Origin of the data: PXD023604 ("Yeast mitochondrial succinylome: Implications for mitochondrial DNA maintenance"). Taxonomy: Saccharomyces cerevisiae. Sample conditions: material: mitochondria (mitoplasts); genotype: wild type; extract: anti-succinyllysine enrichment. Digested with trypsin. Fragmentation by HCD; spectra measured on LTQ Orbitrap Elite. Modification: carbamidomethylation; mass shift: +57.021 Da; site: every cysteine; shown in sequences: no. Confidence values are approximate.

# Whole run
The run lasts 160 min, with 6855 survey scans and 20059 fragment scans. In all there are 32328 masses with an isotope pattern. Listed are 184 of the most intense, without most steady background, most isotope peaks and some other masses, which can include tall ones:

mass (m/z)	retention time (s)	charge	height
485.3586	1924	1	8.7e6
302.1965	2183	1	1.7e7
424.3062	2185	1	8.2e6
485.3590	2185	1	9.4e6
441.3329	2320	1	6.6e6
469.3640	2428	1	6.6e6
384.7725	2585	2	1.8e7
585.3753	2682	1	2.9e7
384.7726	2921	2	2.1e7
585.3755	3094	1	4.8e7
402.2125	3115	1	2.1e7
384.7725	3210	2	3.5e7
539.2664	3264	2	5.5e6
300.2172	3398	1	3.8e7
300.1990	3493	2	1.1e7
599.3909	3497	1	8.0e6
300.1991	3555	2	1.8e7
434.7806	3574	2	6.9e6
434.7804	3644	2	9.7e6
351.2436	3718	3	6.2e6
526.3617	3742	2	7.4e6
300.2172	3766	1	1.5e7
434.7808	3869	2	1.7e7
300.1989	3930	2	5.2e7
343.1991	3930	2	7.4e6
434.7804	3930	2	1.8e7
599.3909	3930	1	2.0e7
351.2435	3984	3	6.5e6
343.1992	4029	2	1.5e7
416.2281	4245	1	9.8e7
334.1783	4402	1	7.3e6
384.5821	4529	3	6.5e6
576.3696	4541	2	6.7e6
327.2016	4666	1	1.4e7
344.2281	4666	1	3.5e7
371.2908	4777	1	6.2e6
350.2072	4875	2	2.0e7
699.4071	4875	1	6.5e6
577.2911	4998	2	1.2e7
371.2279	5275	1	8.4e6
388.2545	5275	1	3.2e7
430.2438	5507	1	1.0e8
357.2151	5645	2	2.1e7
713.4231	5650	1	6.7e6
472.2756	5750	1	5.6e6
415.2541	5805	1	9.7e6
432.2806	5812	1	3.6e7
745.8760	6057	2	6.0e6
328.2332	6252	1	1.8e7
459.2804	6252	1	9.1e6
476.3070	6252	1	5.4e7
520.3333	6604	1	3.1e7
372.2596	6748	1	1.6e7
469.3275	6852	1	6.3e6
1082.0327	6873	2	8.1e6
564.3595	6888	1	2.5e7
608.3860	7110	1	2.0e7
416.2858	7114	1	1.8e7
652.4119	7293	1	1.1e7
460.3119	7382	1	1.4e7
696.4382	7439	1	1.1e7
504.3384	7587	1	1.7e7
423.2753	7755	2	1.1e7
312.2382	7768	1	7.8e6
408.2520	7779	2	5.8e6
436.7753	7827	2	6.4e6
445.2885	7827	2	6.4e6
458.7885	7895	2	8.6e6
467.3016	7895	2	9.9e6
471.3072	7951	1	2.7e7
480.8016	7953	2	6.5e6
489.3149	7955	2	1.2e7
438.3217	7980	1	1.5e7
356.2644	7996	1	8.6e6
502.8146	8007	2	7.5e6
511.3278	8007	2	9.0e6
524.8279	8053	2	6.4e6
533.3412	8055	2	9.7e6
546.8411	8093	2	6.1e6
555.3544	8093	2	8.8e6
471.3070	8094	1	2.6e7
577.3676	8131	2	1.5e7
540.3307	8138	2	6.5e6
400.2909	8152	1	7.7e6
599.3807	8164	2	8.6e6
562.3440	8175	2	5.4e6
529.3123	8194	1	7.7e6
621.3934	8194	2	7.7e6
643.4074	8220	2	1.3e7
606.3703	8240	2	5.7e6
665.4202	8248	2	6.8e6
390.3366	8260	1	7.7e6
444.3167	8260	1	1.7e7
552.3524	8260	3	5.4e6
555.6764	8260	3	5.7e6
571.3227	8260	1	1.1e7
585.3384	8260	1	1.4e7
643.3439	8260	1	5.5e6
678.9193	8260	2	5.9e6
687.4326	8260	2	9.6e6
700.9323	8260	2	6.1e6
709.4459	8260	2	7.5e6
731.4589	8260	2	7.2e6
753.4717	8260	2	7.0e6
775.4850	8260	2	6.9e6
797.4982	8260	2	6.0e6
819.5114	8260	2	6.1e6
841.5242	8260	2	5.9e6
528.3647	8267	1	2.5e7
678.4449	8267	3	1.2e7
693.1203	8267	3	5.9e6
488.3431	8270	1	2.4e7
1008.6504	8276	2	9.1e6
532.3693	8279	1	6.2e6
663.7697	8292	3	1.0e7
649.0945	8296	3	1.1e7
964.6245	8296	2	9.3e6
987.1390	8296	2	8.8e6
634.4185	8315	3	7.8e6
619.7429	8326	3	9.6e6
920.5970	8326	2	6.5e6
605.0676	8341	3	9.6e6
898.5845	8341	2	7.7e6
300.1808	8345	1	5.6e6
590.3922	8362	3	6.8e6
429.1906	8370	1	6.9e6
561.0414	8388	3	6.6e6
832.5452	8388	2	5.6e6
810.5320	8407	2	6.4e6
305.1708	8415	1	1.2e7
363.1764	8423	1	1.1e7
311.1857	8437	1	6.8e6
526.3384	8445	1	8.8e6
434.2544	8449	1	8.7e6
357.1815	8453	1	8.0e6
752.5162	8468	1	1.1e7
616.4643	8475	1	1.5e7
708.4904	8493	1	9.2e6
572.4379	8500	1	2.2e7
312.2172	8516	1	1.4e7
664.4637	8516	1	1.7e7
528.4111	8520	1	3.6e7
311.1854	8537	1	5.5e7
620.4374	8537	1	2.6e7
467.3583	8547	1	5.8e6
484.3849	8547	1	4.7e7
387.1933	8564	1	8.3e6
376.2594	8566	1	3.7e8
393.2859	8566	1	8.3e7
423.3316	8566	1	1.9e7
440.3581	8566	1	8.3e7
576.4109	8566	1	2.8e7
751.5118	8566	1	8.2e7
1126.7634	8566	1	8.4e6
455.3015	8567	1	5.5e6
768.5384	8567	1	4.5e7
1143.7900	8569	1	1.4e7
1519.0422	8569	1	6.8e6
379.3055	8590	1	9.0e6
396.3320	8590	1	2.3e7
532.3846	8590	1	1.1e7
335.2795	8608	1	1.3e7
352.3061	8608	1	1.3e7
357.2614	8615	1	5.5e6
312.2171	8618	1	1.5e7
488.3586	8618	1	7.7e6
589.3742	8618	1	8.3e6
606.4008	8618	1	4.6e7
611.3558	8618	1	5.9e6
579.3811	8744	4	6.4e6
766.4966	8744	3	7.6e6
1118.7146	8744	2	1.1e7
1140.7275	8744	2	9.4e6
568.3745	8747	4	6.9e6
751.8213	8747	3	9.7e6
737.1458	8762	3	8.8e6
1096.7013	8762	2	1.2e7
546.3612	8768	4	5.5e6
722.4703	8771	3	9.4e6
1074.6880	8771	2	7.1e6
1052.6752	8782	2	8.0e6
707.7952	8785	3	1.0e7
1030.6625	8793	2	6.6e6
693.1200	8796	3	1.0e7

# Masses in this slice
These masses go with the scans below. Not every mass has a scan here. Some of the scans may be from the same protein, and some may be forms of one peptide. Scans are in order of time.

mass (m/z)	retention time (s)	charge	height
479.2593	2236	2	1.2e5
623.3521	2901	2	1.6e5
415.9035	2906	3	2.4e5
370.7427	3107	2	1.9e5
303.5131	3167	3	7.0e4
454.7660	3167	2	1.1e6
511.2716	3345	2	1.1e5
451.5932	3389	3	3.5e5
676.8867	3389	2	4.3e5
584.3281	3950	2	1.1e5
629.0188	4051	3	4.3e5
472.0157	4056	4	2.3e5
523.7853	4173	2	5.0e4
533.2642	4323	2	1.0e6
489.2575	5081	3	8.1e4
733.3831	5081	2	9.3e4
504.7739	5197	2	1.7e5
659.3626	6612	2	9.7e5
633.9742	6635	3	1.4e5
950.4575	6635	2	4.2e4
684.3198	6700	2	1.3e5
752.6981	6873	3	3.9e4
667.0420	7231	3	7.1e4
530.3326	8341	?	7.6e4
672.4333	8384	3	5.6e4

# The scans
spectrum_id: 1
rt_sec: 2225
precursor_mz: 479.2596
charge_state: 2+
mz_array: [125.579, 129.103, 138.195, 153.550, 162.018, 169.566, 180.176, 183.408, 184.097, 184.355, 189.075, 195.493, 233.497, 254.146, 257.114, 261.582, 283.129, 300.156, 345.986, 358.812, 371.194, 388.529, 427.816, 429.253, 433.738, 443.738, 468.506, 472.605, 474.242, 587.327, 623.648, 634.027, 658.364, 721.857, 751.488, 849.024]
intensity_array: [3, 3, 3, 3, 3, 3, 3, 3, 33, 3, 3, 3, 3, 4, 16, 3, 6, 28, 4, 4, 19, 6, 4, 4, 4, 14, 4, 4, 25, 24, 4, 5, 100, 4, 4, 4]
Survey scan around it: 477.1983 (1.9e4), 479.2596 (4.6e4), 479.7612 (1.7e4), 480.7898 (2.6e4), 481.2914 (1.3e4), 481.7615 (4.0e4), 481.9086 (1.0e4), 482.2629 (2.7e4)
Peak annotations: 283.129: b2-NH3, 300.156: b2, 371.194: b3, 443.738: y7²⁺, 474.242: y4, 587.327: y5, 658.364: y6
Likeliest peptide: AK[+100.0160]AINQGR - very likely, 90%

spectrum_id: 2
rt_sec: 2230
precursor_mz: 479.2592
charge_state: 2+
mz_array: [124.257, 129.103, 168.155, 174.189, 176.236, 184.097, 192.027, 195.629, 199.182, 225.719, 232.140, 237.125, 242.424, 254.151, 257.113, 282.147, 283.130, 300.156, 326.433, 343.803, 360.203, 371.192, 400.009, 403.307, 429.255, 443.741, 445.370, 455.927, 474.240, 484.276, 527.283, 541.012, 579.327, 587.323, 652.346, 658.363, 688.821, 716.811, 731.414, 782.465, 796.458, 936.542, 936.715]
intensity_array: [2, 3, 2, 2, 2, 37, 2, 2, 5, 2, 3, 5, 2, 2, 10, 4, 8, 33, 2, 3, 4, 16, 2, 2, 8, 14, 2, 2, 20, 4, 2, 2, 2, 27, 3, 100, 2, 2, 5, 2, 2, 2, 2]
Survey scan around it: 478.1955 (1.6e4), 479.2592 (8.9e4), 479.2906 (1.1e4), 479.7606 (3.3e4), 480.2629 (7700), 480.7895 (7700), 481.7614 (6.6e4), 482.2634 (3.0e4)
The same precursor as scan 1 and at about the same time. The peaks in common include that scan's b2, b3, y4, y5, y6 and y7²⁺.
Peak annotations: 232.140: y2, 282.147: b2-H2O, 283.130: b2-NH3, 300.156: b2, 360.203: y3, 371.192: b3, 443.741: y7²⁺, 474.240: y4, 484.276: b4, 527.283: int(K[+100.0160]AIN), 587.323: y5, 658.363: y6
Likeliest peptide: AK[+100.0160]AINQGR - very likely, 90%

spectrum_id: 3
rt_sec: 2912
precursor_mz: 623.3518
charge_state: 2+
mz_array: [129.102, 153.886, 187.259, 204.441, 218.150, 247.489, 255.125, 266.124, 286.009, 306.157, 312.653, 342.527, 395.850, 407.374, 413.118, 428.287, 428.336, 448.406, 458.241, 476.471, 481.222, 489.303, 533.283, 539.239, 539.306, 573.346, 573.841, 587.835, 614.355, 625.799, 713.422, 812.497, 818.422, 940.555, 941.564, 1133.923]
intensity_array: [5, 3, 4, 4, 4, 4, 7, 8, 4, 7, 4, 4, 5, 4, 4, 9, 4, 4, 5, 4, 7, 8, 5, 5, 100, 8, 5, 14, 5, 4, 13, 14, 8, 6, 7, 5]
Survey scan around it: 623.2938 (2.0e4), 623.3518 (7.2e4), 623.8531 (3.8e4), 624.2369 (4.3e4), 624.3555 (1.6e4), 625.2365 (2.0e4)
Peak annotations: 129.102: y1-H2O, 218.150: y2, 266.124: int(HQ), 306.157: b3, 428.287: y4, 458.241: b8²⁺, 533.283: b5, 539.306: y9²⁺, 587.835: y10²⁺, 614.355: parent-H2O²⁺, 713.422: y6, 812.497: y7, 818.422: b7, 940.555: y8, 941.564: y8+i
Likeliest peptide: APHQVGK[+100.0160]PIAK - near certain, 99%

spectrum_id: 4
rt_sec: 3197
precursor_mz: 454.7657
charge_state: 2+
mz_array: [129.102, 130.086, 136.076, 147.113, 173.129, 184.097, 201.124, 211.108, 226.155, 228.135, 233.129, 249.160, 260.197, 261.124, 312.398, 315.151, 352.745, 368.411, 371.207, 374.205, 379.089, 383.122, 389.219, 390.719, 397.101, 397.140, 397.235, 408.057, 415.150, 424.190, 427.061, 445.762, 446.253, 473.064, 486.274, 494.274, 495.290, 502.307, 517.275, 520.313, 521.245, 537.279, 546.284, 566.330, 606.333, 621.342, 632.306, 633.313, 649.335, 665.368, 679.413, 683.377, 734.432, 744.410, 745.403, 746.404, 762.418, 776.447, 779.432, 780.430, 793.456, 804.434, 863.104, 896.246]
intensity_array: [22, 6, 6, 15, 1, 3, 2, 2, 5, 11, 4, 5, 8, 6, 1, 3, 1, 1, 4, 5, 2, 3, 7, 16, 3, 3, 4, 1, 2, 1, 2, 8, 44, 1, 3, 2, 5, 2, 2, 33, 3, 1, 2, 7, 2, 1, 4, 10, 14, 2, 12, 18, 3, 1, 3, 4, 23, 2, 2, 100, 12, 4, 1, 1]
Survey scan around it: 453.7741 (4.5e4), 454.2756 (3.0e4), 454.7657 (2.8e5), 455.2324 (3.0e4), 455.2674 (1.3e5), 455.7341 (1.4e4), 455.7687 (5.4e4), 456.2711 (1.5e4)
Peak annotations: 129.102: y1-H2O, 130.086: y1-NH3, 136.076: imm Y, 147.113: y1, 226.155: b2, 233.129: int(PY-CO), 260.197: y2, 261.124: int(PY), 371.207: b3-H2O, 374.205: int(PYL), 389.219: b3, 390.719: y6²⁺, 424.190: int(YPY), 445.762: parent-H2O²⁺, 446.253: parent-NH3²⁺, 486.274: b4, 502.307: y4-H2O, 520.313: y4, 621.342: a5, 632.306: b5-NH3, 649.335: b5, 683.377: y5, 744.410: b6-H2O, 762.418: b6, 780.430: y6
Likeliest peptide: KPYPYLK - near certain, 99%

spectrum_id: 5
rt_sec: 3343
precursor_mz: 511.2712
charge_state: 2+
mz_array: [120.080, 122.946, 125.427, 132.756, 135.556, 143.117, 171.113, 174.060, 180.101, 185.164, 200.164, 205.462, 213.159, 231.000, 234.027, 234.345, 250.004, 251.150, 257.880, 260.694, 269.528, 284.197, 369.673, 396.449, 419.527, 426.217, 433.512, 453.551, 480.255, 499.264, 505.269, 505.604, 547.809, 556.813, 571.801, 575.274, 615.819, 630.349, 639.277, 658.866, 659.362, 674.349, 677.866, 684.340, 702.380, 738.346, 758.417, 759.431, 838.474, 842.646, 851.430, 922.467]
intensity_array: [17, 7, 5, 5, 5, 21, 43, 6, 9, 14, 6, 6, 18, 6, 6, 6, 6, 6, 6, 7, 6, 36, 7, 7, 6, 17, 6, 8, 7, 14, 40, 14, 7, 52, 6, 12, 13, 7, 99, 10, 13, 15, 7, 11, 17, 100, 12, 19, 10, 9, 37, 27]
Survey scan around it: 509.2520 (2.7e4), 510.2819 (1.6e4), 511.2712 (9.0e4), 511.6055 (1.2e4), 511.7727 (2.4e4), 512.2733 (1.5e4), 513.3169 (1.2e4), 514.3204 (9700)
Peak annotations: 143.117: a2, 171.113: b2, 185.164: int(IV-CO), 213.159: int(IV), 284.197: b3, 369.673: y6²⁺, 426.217: y7²⁺, 575.274: y5-CH4SO, 639.277: y5, 674.349: y6-CH4SO, 738.346: y6, 851.430: y7, 922.467: y8
Likeliest peptide: VAIVESTM[+15.9949]R - very likely, 95%

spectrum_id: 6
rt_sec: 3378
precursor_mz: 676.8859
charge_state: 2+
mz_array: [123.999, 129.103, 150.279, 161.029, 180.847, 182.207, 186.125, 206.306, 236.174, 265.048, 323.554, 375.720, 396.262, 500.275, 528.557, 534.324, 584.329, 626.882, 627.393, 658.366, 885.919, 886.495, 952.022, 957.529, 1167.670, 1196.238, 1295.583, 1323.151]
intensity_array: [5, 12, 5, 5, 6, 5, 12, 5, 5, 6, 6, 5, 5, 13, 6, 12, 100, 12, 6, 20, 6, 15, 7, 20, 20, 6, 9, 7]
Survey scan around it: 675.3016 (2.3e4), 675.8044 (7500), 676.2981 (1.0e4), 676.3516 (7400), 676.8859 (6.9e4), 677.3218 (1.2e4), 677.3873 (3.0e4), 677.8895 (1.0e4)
Peak annotations: 186.125: b2, 396.262: b4, 584.329: y10²⁺, 658.366: y6
Likeliest peptide: GKPIAK[+100.0160]AINQGR - toss-up, 40%

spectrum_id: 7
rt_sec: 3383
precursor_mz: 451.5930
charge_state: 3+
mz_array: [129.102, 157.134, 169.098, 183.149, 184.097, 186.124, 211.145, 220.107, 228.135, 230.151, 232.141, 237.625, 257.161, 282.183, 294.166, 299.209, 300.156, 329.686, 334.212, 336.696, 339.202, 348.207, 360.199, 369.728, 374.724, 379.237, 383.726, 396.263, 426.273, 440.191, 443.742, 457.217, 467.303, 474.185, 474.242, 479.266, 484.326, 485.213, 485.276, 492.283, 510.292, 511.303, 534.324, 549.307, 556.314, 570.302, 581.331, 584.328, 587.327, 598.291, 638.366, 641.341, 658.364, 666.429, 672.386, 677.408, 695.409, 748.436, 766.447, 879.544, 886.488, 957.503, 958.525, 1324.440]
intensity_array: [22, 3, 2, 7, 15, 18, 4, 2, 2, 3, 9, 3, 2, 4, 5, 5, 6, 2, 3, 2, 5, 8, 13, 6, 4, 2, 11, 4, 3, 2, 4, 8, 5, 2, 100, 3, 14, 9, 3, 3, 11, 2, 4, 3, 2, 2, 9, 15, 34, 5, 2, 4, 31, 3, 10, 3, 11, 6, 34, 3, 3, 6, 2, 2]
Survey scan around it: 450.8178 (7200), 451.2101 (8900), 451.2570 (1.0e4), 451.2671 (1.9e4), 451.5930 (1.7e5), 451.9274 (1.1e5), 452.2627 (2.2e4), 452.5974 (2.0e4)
Compared with scan 1, this peptide measures about 395.25 Da heavier. Recurring here: that scan's y4, y5, y6 and y7²⁺. Moved by the same mass: scan 1's b2 to 695.409 (b6 here), b3 to 766.447 (b7 here).
Peak annotations: 169.098: b2-NH3, 183.149: int(PI-CO), 186.124: b2, 211.145: int(PI), 228.135: int(IN), 232.141: y2, 237.625: y4²⁺, 282.183: int(PIA), 294.166: y5²⁺, 300.156: int(AK[+100.0160]), 329.686: y6²⁺, 339.202: b6-H2O²⁺, 348.207: b6²⁺, 360.199: y3, 374.724: b7-H2O²⁺, 379.237: b4-NH3, 383.726: b7²⁺, 396.263: b4, 443.742: y7²⁺, 457.217: y4-NH3, 467.303: b5, 474.242: y4, 510.292: int(PIAK[+100.0160]), 570.302: y5-NH3, 581.331: int(PIAK[+100.0160]A), 584.328: y10²⁺, 587.327: y5, 641.341: y6-NH3, 658.364: y6, 695.409: b6, 748.436: b7-H2O, 766.447: b7, 957.503: y8
Likeliest peptide: GKPIAK[+100.0160]AINQGR - very likely, 90%

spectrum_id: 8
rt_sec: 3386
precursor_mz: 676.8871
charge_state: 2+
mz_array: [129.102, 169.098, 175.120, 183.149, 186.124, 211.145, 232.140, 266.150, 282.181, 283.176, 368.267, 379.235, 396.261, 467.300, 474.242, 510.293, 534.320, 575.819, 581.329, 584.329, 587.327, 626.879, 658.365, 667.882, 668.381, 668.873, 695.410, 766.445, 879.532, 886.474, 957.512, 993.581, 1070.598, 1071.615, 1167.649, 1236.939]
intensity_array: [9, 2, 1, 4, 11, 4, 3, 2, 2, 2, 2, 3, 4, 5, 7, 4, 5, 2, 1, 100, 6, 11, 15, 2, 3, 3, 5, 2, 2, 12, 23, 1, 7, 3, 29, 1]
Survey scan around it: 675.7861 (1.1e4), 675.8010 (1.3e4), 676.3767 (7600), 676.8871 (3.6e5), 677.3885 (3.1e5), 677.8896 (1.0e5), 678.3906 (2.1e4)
The same neutral mass as scan 7, at another charge and at about the same time. Shared peaks include that scan's b6, b7, y2, y4, y5, y6, y8 and y10²⁺.
Peak annotations: 169.098: b2-NH3, 175.120: y1, 183.149: int(PI-CO), 186.124: b2, 211.145: int(PI), 232.140: y2, 266.150: b3-NH3, 282.181: int(PIA), 283.176: b3, 368.267: a4, 379.235: b4-NH3, 396.261: b4, 467.300: b5, 474.242: y4, 510.293: int(PIAK[+100.0160]), 575.819: y10-NH3²⁺, 581.329: int(PIAK[+100.0160]A), 584.329: y10²⁺, 587.327: y5, 658.365: y6, 667.882: parent-H2O²⁺, 695.410: b6, 766.445: b7, 879.532: b8, 886.474: y7, 957.512: y8, 993.581: b9, 1070.598: y9, 1167.649: y10
Likeliest peptide: GKPIAK[+100.0160]AINQGR - very likely, 90%

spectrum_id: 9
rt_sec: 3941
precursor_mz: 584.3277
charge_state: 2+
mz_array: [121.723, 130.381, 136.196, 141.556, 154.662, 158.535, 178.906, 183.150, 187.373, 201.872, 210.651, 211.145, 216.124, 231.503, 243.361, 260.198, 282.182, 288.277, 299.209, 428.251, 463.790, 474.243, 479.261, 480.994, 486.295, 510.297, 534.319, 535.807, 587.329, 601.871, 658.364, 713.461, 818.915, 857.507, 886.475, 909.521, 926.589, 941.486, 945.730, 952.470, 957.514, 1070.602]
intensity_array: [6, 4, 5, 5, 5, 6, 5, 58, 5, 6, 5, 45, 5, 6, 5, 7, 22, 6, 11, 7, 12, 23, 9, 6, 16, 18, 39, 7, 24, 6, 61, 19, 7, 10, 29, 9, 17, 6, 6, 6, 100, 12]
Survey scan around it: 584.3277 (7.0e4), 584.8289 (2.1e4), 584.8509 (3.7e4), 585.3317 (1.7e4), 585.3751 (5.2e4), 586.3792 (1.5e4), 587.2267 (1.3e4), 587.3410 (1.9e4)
Against scan 7, this peptide measures about 185.12 Da lighter. Recurring here: scan 7's y4, y5, y6 and y8. Shifted by that mass: scan 7's b4 to 211.145 (b2 here), b5 to 282.182 (b3 here), b6 to 510.297 (b4 here).
Peak annotations: 183.150: a2, 211.145: b2, 282.182: b3, 474.243: y4, 479.261: y8²⁺, 510.297: b4, 535.807: y9²⁺, 587.329: y5, 658.364: y6, 886.475: y7, 957.514: y8, 1070.602: y9
Likeliest peptide: PIAK[+100.0160]AINQGR - very likely, 90%

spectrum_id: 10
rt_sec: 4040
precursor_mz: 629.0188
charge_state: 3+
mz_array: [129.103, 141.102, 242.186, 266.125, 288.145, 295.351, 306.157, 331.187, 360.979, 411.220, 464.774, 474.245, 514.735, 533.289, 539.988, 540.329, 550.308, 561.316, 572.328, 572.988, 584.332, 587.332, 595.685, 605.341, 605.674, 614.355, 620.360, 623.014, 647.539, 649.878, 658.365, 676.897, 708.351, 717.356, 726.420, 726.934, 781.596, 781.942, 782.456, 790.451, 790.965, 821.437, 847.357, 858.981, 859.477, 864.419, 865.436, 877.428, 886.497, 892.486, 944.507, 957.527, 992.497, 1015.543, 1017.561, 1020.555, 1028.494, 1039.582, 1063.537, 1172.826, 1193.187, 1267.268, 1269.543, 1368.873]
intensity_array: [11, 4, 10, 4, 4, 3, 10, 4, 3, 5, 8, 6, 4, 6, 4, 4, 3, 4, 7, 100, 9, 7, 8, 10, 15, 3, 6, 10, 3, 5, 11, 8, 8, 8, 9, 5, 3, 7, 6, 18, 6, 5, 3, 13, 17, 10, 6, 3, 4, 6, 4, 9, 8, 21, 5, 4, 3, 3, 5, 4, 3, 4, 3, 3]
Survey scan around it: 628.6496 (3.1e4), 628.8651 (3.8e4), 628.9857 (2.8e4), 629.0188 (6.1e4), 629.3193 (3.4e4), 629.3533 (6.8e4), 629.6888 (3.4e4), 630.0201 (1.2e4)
Against scan 8, the neutral mass is about 532.27 Da heavier. Recurring here: scan 8's y4, y5, y6, y8 and y10²⁺.
Peak annotations: 141.102: a2, 288.145: b3-H2O, 306.157: b3, 464.774: b9²⁺, 474.245: y4, 533.289: b5, 572.988: y15³⁺, 584.332: y10²⁺, 587.332: y5, 605.341: b11-H2O²⁺, 614.355: b11²⁺, 623.014: parent-H2O³⁺, 649.878: b12²⁺, 658.365: y6, 676.897: y12²⁺, 726.420: y13²⁺, 781.942: y14-NH3²⁺, 790.451: y14²⁺, 858.981: y15²⁺, 859.477: y15²⁺+i, 886.497: y7, 957.527: y8
Likeliest peptide: APHQVGKPIAK[+100.0160]AINQGR - near certain, 99%

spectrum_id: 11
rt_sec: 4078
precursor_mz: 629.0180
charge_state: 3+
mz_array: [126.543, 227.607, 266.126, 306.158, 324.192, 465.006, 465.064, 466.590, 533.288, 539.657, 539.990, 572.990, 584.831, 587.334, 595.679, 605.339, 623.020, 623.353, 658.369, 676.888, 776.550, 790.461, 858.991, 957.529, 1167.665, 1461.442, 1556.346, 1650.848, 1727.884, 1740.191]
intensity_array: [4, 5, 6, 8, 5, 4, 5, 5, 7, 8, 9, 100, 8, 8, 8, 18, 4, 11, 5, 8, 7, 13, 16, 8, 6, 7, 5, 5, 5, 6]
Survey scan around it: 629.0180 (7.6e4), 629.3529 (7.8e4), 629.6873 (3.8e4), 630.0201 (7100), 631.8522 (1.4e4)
Same precursor as scan 10. The peaks in common include that scan's b3, b5, y5, y6, y8, y12²⁺, y14²⁺ and y15²⁺.
Peak annotations: 306.158: b3, 533.288: b5, 587.334: y5, 605.339: b11-H2O²⁺, 623.020: parent-H2O³⁺, 623.353: parent-NH3³⁺, 658.369: y6, 676.888: y12²⁺, 790.461: y14²⁺, 858.991: y15²⁺, 957.529: y8, 1167.665: y10
Likeliest peptide: APHQVGKPIAK[+100.0160]AINQGR - very likely, 90%

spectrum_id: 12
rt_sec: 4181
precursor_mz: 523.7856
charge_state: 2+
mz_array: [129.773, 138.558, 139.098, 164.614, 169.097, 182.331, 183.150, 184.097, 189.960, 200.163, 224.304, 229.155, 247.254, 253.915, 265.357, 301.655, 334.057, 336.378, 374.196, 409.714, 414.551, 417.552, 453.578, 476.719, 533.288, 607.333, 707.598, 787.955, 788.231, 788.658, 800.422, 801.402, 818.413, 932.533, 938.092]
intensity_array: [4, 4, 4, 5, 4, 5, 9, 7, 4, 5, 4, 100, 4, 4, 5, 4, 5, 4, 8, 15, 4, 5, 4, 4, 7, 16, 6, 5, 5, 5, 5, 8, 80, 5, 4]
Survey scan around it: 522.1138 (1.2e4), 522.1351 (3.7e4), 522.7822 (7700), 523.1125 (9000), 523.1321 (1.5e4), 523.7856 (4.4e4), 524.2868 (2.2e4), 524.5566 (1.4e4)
Peak annotations: none made
Likeliest peptide: no peptide assigned

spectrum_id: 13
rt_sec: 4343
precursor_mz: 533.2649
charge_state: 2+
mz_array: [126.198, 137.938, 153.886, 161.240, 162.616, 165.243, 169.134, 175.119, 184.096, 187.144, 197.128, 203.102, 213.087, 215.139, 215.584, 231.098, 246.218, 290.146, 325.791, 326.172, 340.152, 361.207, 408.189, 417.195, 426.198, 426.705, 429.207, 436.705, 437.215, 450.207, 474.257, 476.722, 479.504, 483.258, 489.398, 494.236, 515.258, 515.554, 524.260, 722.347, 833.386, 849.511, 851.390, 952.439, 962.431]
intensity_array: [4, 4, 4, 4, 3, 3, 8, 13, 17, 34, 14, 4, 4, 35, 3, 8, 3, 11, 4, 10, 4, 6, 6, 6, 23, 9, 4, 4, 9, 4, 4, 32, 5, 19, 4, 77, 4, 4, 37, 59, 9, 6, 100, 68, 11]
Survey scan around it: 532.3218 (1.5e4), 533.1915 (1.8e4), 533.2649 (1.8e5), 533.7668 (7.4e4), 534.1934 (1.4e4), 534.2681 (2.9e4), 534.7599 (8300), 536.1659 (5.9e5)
Peak annotations: 175.119: y1, 187.144: a2, 197.128: b2-H2O, 203.102: int(TE-CO), 213.087: int(TE-H2O), 215.139: b2, 231.098: int(TE), 290.146: y2, 326.172: b3-H2O, 417.195: y6-H2O²⁺, 426.198: y6²⁺, 437.215: y3, 476.722: y7²⁺, 494.236: y4, 524.260: parent-H2O²⁺, 722.347: y5, 833.386: y6-H2O, 851.390: y6, 952.439: y7
Likeliest peptide: LTEK[+100.0160]GFDR - near certain, 99%

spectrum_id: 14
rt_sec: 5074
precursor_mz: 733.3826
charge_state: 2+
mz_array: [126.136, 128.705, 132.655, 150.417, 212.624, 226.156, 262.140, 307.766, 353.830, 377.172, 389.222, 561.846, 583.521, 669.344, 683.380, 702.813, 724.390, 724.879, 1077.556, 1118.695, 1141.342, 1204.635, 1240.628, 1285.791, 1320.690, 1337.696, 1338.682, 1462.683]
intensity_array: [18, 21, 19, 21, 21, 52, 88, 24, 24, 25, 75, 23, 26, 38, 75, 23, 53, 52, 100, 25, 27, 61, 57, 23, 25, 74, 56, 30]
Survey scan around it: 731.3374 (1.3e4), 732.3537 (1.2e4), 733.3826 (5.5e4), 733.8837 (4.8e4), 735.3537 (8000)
Relative to scan 4, the neutral mass is about 557.23 Da heavier. Shared peaks include scan 4's b2 and b3. Moved by the same mass, divided by the ion's charge: scan 4's y4 to 1077.556 (y8 here), y5 to 1240.628 (y9 here), y6²⁺ to 669.344 (y10²⁺ here).
Peak annotations: 226.156: b2, 262.140: y2, 377.172: y3, 389.222: b3, 669.344: y10²⁺, 724.390: parent-H2O²⁺, 724.879: parent-NH3²⁺, 1077.556: y8, 1204.635: b9, 1240.628: y9, 1337.696: y10
Likeliest peptide: KPYPYLK[+100.0160]VDDK - near certain, 99%

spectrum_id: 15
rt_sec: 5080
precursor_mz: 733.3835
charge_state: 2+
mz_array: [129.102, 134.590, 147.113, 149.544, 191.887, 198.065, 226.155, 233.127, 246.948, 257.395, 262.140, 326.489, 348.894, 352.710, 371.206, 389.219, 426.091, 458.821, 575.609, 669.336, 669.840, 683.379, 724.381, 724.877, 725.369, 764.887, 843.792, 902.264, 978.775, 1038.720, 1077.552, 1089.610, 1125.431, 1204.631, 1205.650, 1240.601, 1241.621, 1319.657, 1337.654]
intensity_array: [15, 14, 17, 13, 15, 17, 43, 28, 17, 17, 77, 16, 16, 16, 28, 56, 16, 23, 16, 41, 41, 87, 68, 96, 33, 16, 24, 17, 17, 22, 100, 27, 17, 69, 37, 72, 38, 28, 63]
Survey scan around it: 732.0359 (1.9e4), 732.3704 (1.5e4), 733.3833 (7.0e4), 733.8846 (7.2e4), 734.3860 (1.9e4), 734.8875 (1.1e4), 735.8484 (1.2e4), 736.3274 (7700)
The same precursor as scan 14 and at about the same time. Shared peaks include scan 14's b2, b3, b9, y2, y8, y9 and y10²⁺.
Peak annotations: 129.102: y1-H2O, 147.113: y1, 226.155: b2, 262.140: y2, 371.206: b3-H2O, 389.219: b3, 669.336: y10²⁺, 669.840: y10²⁺+i, 724.381: parent-H2O²⁺, 724.877: parent-NH3²⁺, 1077.552: y8, 1089.610: b8, 1204.631: b9, 1240.601: y9, 1319.657: b10, 1337.654: y10
Likeliest peptide: KPYPYLK[+100.0160]VDDK - near certain, 99%

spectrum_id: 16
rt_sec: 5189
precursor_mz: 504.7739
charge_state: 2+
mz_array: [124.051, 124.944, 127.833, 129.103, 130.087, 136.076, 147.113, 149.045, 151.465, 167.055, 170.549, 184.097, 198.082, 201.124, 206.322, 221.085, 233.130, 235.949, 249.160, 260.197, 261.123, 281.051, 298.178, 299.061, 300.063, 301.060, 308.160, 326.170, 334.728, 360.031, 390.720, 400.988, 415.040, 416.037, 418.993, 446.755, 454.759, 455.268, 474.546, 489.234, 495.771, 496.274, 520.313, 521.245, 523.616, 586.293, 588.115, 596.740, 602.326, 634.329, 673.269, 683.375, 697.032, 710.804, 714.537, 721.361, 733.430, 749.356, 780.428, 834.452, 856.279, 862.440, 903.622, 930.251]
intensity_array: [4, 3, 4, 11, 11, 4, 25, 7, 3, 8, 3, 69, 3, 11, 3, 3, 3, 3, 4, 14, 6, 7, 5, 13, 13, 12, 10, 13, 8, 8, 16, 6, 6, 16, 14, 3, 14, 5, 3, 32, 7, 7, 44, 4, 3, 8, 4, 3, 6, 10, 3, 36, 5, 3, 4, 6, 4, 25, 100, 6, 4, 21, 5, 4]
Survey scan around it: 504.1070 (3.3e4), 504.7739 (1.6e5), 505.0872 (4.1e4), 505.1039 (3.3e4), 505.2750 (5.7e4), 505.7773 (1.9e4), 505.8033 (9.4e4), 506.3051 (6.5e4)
Compared with scan 4, the neutral mass is about 100.02 Da heavier. Recurring here: scan 4's y1, y2, y4, y5, y6 and y6²⁺. Shifted by that mass: that scan's b2 to 326.170, b3 to 489.234, b4 to 586.293, b5 to 749.356, b6 to 862.440.
Peak annotations: 129.103: y1-H2O, 130.087: y1-NH3, 136.076: imm Y, 147.113: y1, 201.124: a1, 233.130: int(PY-CO), 260.197: y2, 261.123: int(PY), 298.178: a2, 308.160: b2-H2O, 326.170: b2, 390.720: y6²⁺, 489.234: b3, 495.771: parent-H2O²⁺, 496.274: parent-H2O²⁺+i, 520.313: y4, 586.293: b4, 683.375: y5, 721.361: a5, 749.356: b5, 780.428: y6, 862.440: b6
Likeliest peptide: K[+100.0160]PYPYLK - near certain, 99%

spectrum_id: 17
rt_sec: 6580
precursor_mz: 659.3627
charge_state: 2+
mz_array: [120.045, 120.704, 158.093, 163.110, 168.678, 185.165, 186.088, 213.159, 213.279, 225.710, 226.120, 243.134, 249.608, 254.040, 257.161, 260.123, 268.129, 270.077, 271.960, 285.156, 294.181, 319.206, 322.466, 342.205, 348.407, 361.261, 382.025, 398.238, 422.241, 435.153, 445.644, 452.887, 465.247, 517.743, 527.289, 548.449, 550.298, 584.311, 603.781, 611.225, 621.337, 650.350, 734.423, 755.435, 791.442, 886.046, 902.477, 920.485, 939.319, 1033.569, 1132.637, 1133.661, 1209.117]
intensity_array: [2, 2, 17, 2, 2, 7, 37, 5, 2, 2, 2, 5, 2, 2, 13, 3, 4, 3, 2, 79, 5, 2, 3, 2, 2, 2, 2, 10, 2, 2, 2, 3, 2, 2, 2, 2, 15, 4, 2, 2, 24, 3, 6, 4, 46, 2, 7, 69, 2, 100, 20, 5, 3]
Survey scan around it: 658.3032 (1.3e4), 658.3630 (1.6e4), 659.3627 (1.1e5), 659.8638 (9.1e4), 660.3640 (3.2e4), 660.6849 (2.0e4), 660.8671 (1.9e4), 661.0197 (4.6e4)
Peak annotations: 158.093: a2, 185.165: int(VI-CO), 186.088: b2, 213.159: int(VI), 243.134: int(IE), 257.161: a3, 268.129: b3-NH3, 285.156: b3, 294.181: y2, 342.205: int(VIE), 398.238: b4, 422.241: y3, 550.298: y5, 584.311: b6, 621.337: y6, 734.423: y7, 791.442: y8, 902.477: y9-H2O, 920.485: y9, 1033.569: y10, 1132.637: y11
Likeliest peptide: NAVIEGLAGAQFK - near certain, 99%

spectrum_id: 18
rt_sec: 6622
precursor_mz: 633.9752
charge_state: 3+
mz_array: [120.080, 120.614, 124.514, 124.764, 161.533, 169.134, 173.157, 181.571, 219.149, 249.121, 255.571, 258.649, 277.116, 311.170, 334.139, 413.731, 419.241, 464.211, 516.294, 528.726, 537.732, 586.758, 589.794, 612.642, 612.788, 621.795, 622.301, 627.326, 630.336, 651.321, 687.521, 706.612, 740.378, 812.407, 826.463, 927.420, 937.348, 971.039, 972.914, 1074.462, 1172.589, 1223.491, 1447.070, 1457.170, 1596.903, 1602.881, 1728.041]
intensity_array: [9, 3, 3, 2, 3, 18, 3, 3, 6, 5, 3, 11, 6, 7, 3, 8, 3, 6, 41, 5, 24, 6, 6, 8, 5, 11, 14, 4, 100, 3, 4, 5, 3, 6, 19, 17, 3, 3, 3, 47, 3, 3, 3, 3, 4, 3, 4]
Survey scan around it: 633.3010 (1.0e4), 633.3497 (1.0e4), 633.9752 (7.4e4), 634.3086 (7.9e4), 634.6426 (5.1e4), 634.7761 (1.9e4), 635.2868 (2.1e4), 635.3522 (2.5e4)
Peak annotations: 120.080: imm F, 249.121: a2, 258.649: y4²⁺, 277.116: b2, 311.170: int(PVN), 334.139: b3, 413.731: y7²⁺, 419.241: y3, 464.211: b8²⁺, 516.294: y4, 528.726: b9-H2O²⁺, 537.732: b9²⁺, 612.642: parent-CH4SO³⁺, 630.336: y5, 812.407: b7, 826.463: y7, 927.420: b8, 1074.462: b9
Likeliest peptide: FEGIHDIDM[+15.9949]PVNPPFR - near certain, 99%

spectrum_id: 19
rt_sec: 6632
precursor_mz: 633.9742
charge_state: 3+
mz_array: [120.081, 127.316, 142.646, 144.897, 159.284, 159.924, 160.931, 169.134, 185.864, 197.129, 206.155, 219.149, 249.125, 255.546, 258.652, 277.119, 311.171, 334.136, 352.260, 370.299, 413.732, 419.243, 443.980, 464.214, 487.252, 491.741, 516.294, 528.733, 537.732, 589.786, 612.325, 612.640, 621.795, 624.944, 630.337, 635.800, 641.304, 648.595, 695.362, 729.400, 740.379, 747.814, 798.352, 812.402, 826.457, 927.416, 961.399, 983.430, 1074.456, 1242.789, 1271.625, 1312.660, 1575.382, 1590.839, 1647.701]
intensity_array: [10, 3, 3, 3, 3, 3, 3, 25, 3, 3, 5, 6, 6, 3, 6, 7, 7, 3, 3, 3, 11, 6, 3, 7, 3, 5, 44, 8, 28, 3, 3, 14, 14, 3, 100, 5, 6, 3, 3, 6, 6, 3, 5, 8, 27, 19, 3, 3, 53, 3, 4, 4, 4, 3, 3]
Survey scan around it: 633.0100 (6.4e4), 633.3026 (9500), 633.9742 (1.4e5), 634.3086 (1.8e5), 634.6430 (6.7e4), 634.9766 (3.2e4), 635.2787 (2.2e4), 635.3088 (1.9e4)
The same precursor as scan 18 and at about the same time. Shared peaks include scan 18's b9, b9²⁺, y3, y4, y4²⁺, y5, y7 and y7²⁺.
Peak annotations: 120.081: imm F, 169.134: int(PV-CO), 197.129: int(PV), 249.125: a2, 258.652: y4²⁺, 277.119: b2, 311.171: int(PVN), 334.136: b3, 413.732: y7²⁺, 419.243: y3, 464.214: b8²⁺, 487.252: y8²⁺, 516.294: y4, 528.733: b9-H2O²⁺, 537.732: b9²⁺, 612.640: parent-CH4SO³⁺, 630.337: y5, 635.800: b11²⁺, 729.400: y6, 812.402: b7, 826.457: y7, 927.416: b8, 1074.456: b9
Likeliest peptide: FEGIHDIDM[+15.9949]PVNPPFR - near certain, 99%

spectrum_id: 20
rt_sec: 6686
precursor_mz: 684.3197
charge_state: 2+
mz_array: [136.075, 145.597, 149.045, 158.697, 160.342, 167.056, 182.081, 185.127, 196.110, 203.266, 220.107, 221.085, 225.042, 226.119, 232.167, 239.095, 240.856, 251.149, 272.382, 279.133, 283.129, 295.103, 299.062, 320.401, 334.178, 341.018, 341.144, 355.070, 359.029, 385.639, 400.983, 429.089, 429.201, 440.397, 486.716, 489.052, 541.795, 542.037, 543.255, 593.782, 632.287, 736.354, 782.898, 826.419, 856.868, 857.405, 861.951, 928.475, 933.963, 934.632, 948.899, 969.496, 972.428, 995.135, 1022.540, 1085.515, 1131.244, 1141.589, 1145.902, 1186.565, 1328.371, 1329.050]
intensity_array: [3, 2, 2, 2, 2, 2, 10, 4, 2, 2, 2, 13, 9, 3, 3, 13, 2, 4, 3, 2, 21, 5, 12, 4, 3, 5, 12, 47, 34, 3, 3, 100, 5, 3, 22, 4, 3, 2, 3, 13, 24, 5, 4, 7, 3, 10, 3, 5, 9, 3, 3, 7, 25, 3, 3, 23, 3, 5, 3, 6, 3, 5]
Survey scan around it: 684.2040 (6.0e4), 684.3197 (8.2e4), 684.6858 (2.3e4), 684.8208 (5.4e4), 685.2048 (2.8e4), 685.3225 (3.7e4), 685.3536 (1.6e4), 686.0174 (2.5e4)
Peak annotations: 136.075: imm Y, 182.081: y1, 251.149: b2, 283.129: y2, 341.144: int(PQD), 429.201: b7²⁺, 486.716: b8²⁺, 543.255: b9²⁺, 593.782: b10²⁺, 632.287: b5, 736.354: y6, 857.405: b7, 972.428: b8, 1085.515: b9, 1186.565: b10
Likeliest peptide: HLSM[+15.9949]FPQDLTY - near certain, 99%

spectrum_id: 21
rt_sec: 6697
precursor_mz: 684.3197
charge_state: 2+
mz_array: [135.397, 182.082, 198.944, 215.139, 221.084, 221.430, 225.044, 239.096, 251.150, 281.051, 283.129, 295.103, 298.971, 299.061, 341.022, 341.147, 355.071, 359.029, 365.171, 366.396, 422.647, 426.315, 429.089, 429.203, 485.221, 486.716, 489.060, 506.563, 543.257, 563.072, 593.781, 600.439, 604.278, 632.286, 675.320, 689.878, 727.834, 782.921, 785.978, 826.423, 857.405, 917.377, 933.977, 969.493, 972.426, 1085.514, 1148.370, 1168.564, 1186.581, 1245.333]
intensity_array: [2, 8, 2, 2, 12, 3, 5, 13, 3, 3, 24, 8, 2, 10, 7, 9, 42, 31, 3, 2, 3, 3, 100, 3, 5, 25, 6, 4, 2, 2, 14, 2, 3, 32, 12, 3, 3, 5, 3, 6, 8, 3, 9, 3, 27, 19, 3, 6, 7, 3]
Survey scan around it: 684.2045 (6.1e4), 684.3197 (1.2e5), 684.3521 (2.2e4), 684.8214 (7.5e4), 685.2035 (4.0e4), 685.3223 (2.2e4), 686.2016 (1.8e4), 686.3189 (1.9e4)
The same precursor as scan 20 and at about the same time. Shared peaks include scan 20's b7²⁺, b8, b8²⁺, b9, b9²⁺, b10²⁺, y1 and y2.
Peak annotations: 182.082: y1, 251.150: b2, 283.129: y2, 341.147: int(PQD), 365.171: b6²⁺, 429.203: b7²⁺, 485.221: b4, 486.716: b8²⁺, 543.257: b9²⁺, 593.781: b10²⁺, 632.286: b5, 675.320: parent-H2O²⁺, 857.405: b7, 972.426: b8, 1085.514: b9, 1168.564: b10-H2O
Likeliest peptide: HLSM[+15.9949]FPQDLTY - near certain, 99%

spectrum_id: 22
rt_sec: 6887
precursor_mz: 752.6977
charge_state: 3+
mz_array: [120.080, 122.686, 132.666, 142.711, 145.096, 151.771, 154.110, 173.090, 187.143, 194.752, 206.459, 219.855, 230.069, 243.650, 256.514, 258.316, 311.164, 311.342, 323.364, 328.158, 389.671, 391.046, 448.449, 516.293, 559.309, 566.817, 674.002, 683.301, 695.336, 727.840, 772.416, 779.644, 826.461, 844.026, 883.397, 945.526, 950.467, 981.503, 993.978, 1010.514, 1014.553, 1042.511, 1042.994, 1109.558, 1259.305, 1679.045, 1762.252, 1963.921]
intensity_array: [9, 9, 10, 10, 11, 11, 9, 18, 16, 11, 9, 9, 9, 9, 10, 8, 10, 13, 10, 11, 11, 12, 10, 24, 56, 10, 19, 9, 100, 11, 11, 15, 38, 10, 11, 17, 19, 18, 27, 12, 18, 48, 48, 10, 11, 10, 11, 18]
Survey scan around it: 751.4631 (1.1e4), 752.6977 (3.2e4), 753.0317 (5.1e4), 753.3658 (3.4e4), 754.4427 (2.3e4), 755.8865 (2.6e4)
Peak annotations: 120.080: imm F, 145.096: a2, 173.090: b2, 516.293: y4, 695.336: y18³⁺, 826.461: y7, 950.467: y16²⁺, 993.978: y17²⁺, 1042.511: y18²⁺
Likeliest peptide: ATPSFEGIHDIDM[+15.9949]PVNPPFR - very likely, 90%

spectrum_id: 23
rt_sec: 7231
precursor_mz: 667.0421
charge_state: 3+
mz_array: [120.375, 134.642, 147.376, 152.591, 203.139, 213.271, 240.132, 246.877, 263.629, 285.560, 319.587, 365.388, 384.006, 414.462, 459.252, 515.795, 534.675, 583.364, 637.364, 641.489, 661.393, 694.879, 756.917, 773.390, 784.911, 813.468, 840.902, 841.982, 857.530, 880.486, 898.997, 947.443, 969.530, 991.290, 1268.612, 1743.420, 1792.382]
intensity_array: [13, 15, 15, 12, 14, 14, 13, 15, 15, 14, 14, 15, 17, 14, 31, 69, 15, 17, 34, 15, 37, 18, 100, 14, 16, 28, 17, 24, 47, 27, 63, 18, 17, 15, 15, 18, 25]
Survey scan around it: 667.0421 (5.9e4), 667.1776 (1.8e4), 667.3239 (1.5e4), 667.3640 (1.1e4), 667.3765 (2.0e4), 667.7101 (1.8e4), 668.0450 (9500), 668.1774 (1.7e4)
Peak annotations: 203.139: y2, 459.252: b8²⁺, 515.795: b9²⁺, 756.917: b14²⁺, 813.468: b15²⁺, 841.982: b16²⁺, 898.997: b17²⁺, 969.530: y10
Likeliest peptide: HGRLPENLLPLQSGIGNIA - very likely, 90%

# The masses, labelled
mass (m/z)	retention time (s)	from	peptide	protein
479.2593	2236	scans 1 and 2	AK[+100.0160]AINQGR	ACH1
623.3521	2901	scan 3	APHQVGK[+100.0160]PIAK	ACH1
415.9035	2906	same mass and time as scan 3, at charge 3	APHQVGK[+100.0160]PIAK	ACH1
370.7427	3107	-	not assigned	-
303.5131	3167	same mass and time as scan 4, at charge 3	KPYPYLK	ACH1
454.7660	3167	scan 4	KPYPYLK	ACH1
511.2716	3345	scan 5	VAIVESTM[+15.9949]R	ACH1
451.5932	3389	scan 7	GKPIAK[+100.0160]AINQGR	ACH1
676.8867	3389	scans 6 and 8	GKPIAK[+100.0160]AINQGR	ACH1
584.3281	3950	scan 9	PIAK[+100.0160]AINQGR	ACH1
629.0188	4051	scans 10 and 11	APHQVGKPIAK[+100.0160]AINQGR	ACH1
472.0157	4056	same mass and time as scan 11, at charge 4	APHQVGKPIAK[+100.0160]AINQGR	ACH1
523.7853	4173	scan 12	not assigned	-
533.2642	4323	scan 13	LTEK[+100.0160]GFDR	ACH1
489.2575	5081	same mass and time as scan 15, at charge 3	KPYPYLK[+100.0160]VDDK	ACH1
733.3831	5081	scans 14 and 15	KPYPYLK[+100.0160]VDDK	ACH1
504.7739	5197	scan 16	K[+100.0160]PYPYLK	ACH1
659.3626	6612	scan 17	NAVIEGLAGAQFK	ACH1
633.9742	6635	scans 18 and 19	FEGIHDIDM[+15.9949]PVNPPFR	ACH1
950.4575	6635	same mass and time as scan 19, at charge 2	FEGIHDIDM[+15.9949]PVNPPFR	ACH1
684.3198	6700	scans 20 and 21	HLSM[+15.9949]FPQDLTY	ACH1
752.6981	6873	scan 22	ATPSFEGIHDIDM[+15.9949]PVNPPFR	ACH1
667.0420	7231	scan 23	HGRLPENLLPLQSGIGNIA	ACH1
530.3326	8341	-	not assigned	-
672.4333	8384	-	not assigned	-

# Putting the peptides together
- Scans 1, 2, 3, 4, 5, 7, 8, 9, 10, 11, 13, 14, 15, 16, 17, 18, 19, 20, 21, 22 and 23: 14 peptides of Acetyl-CoA hydrolase (ACH1, P32316). These scans cover residues 94-110, 117-127, 182-212, 226-234, 264-295 and 327-334 of its 526 residues. Scan 6 may belong here too.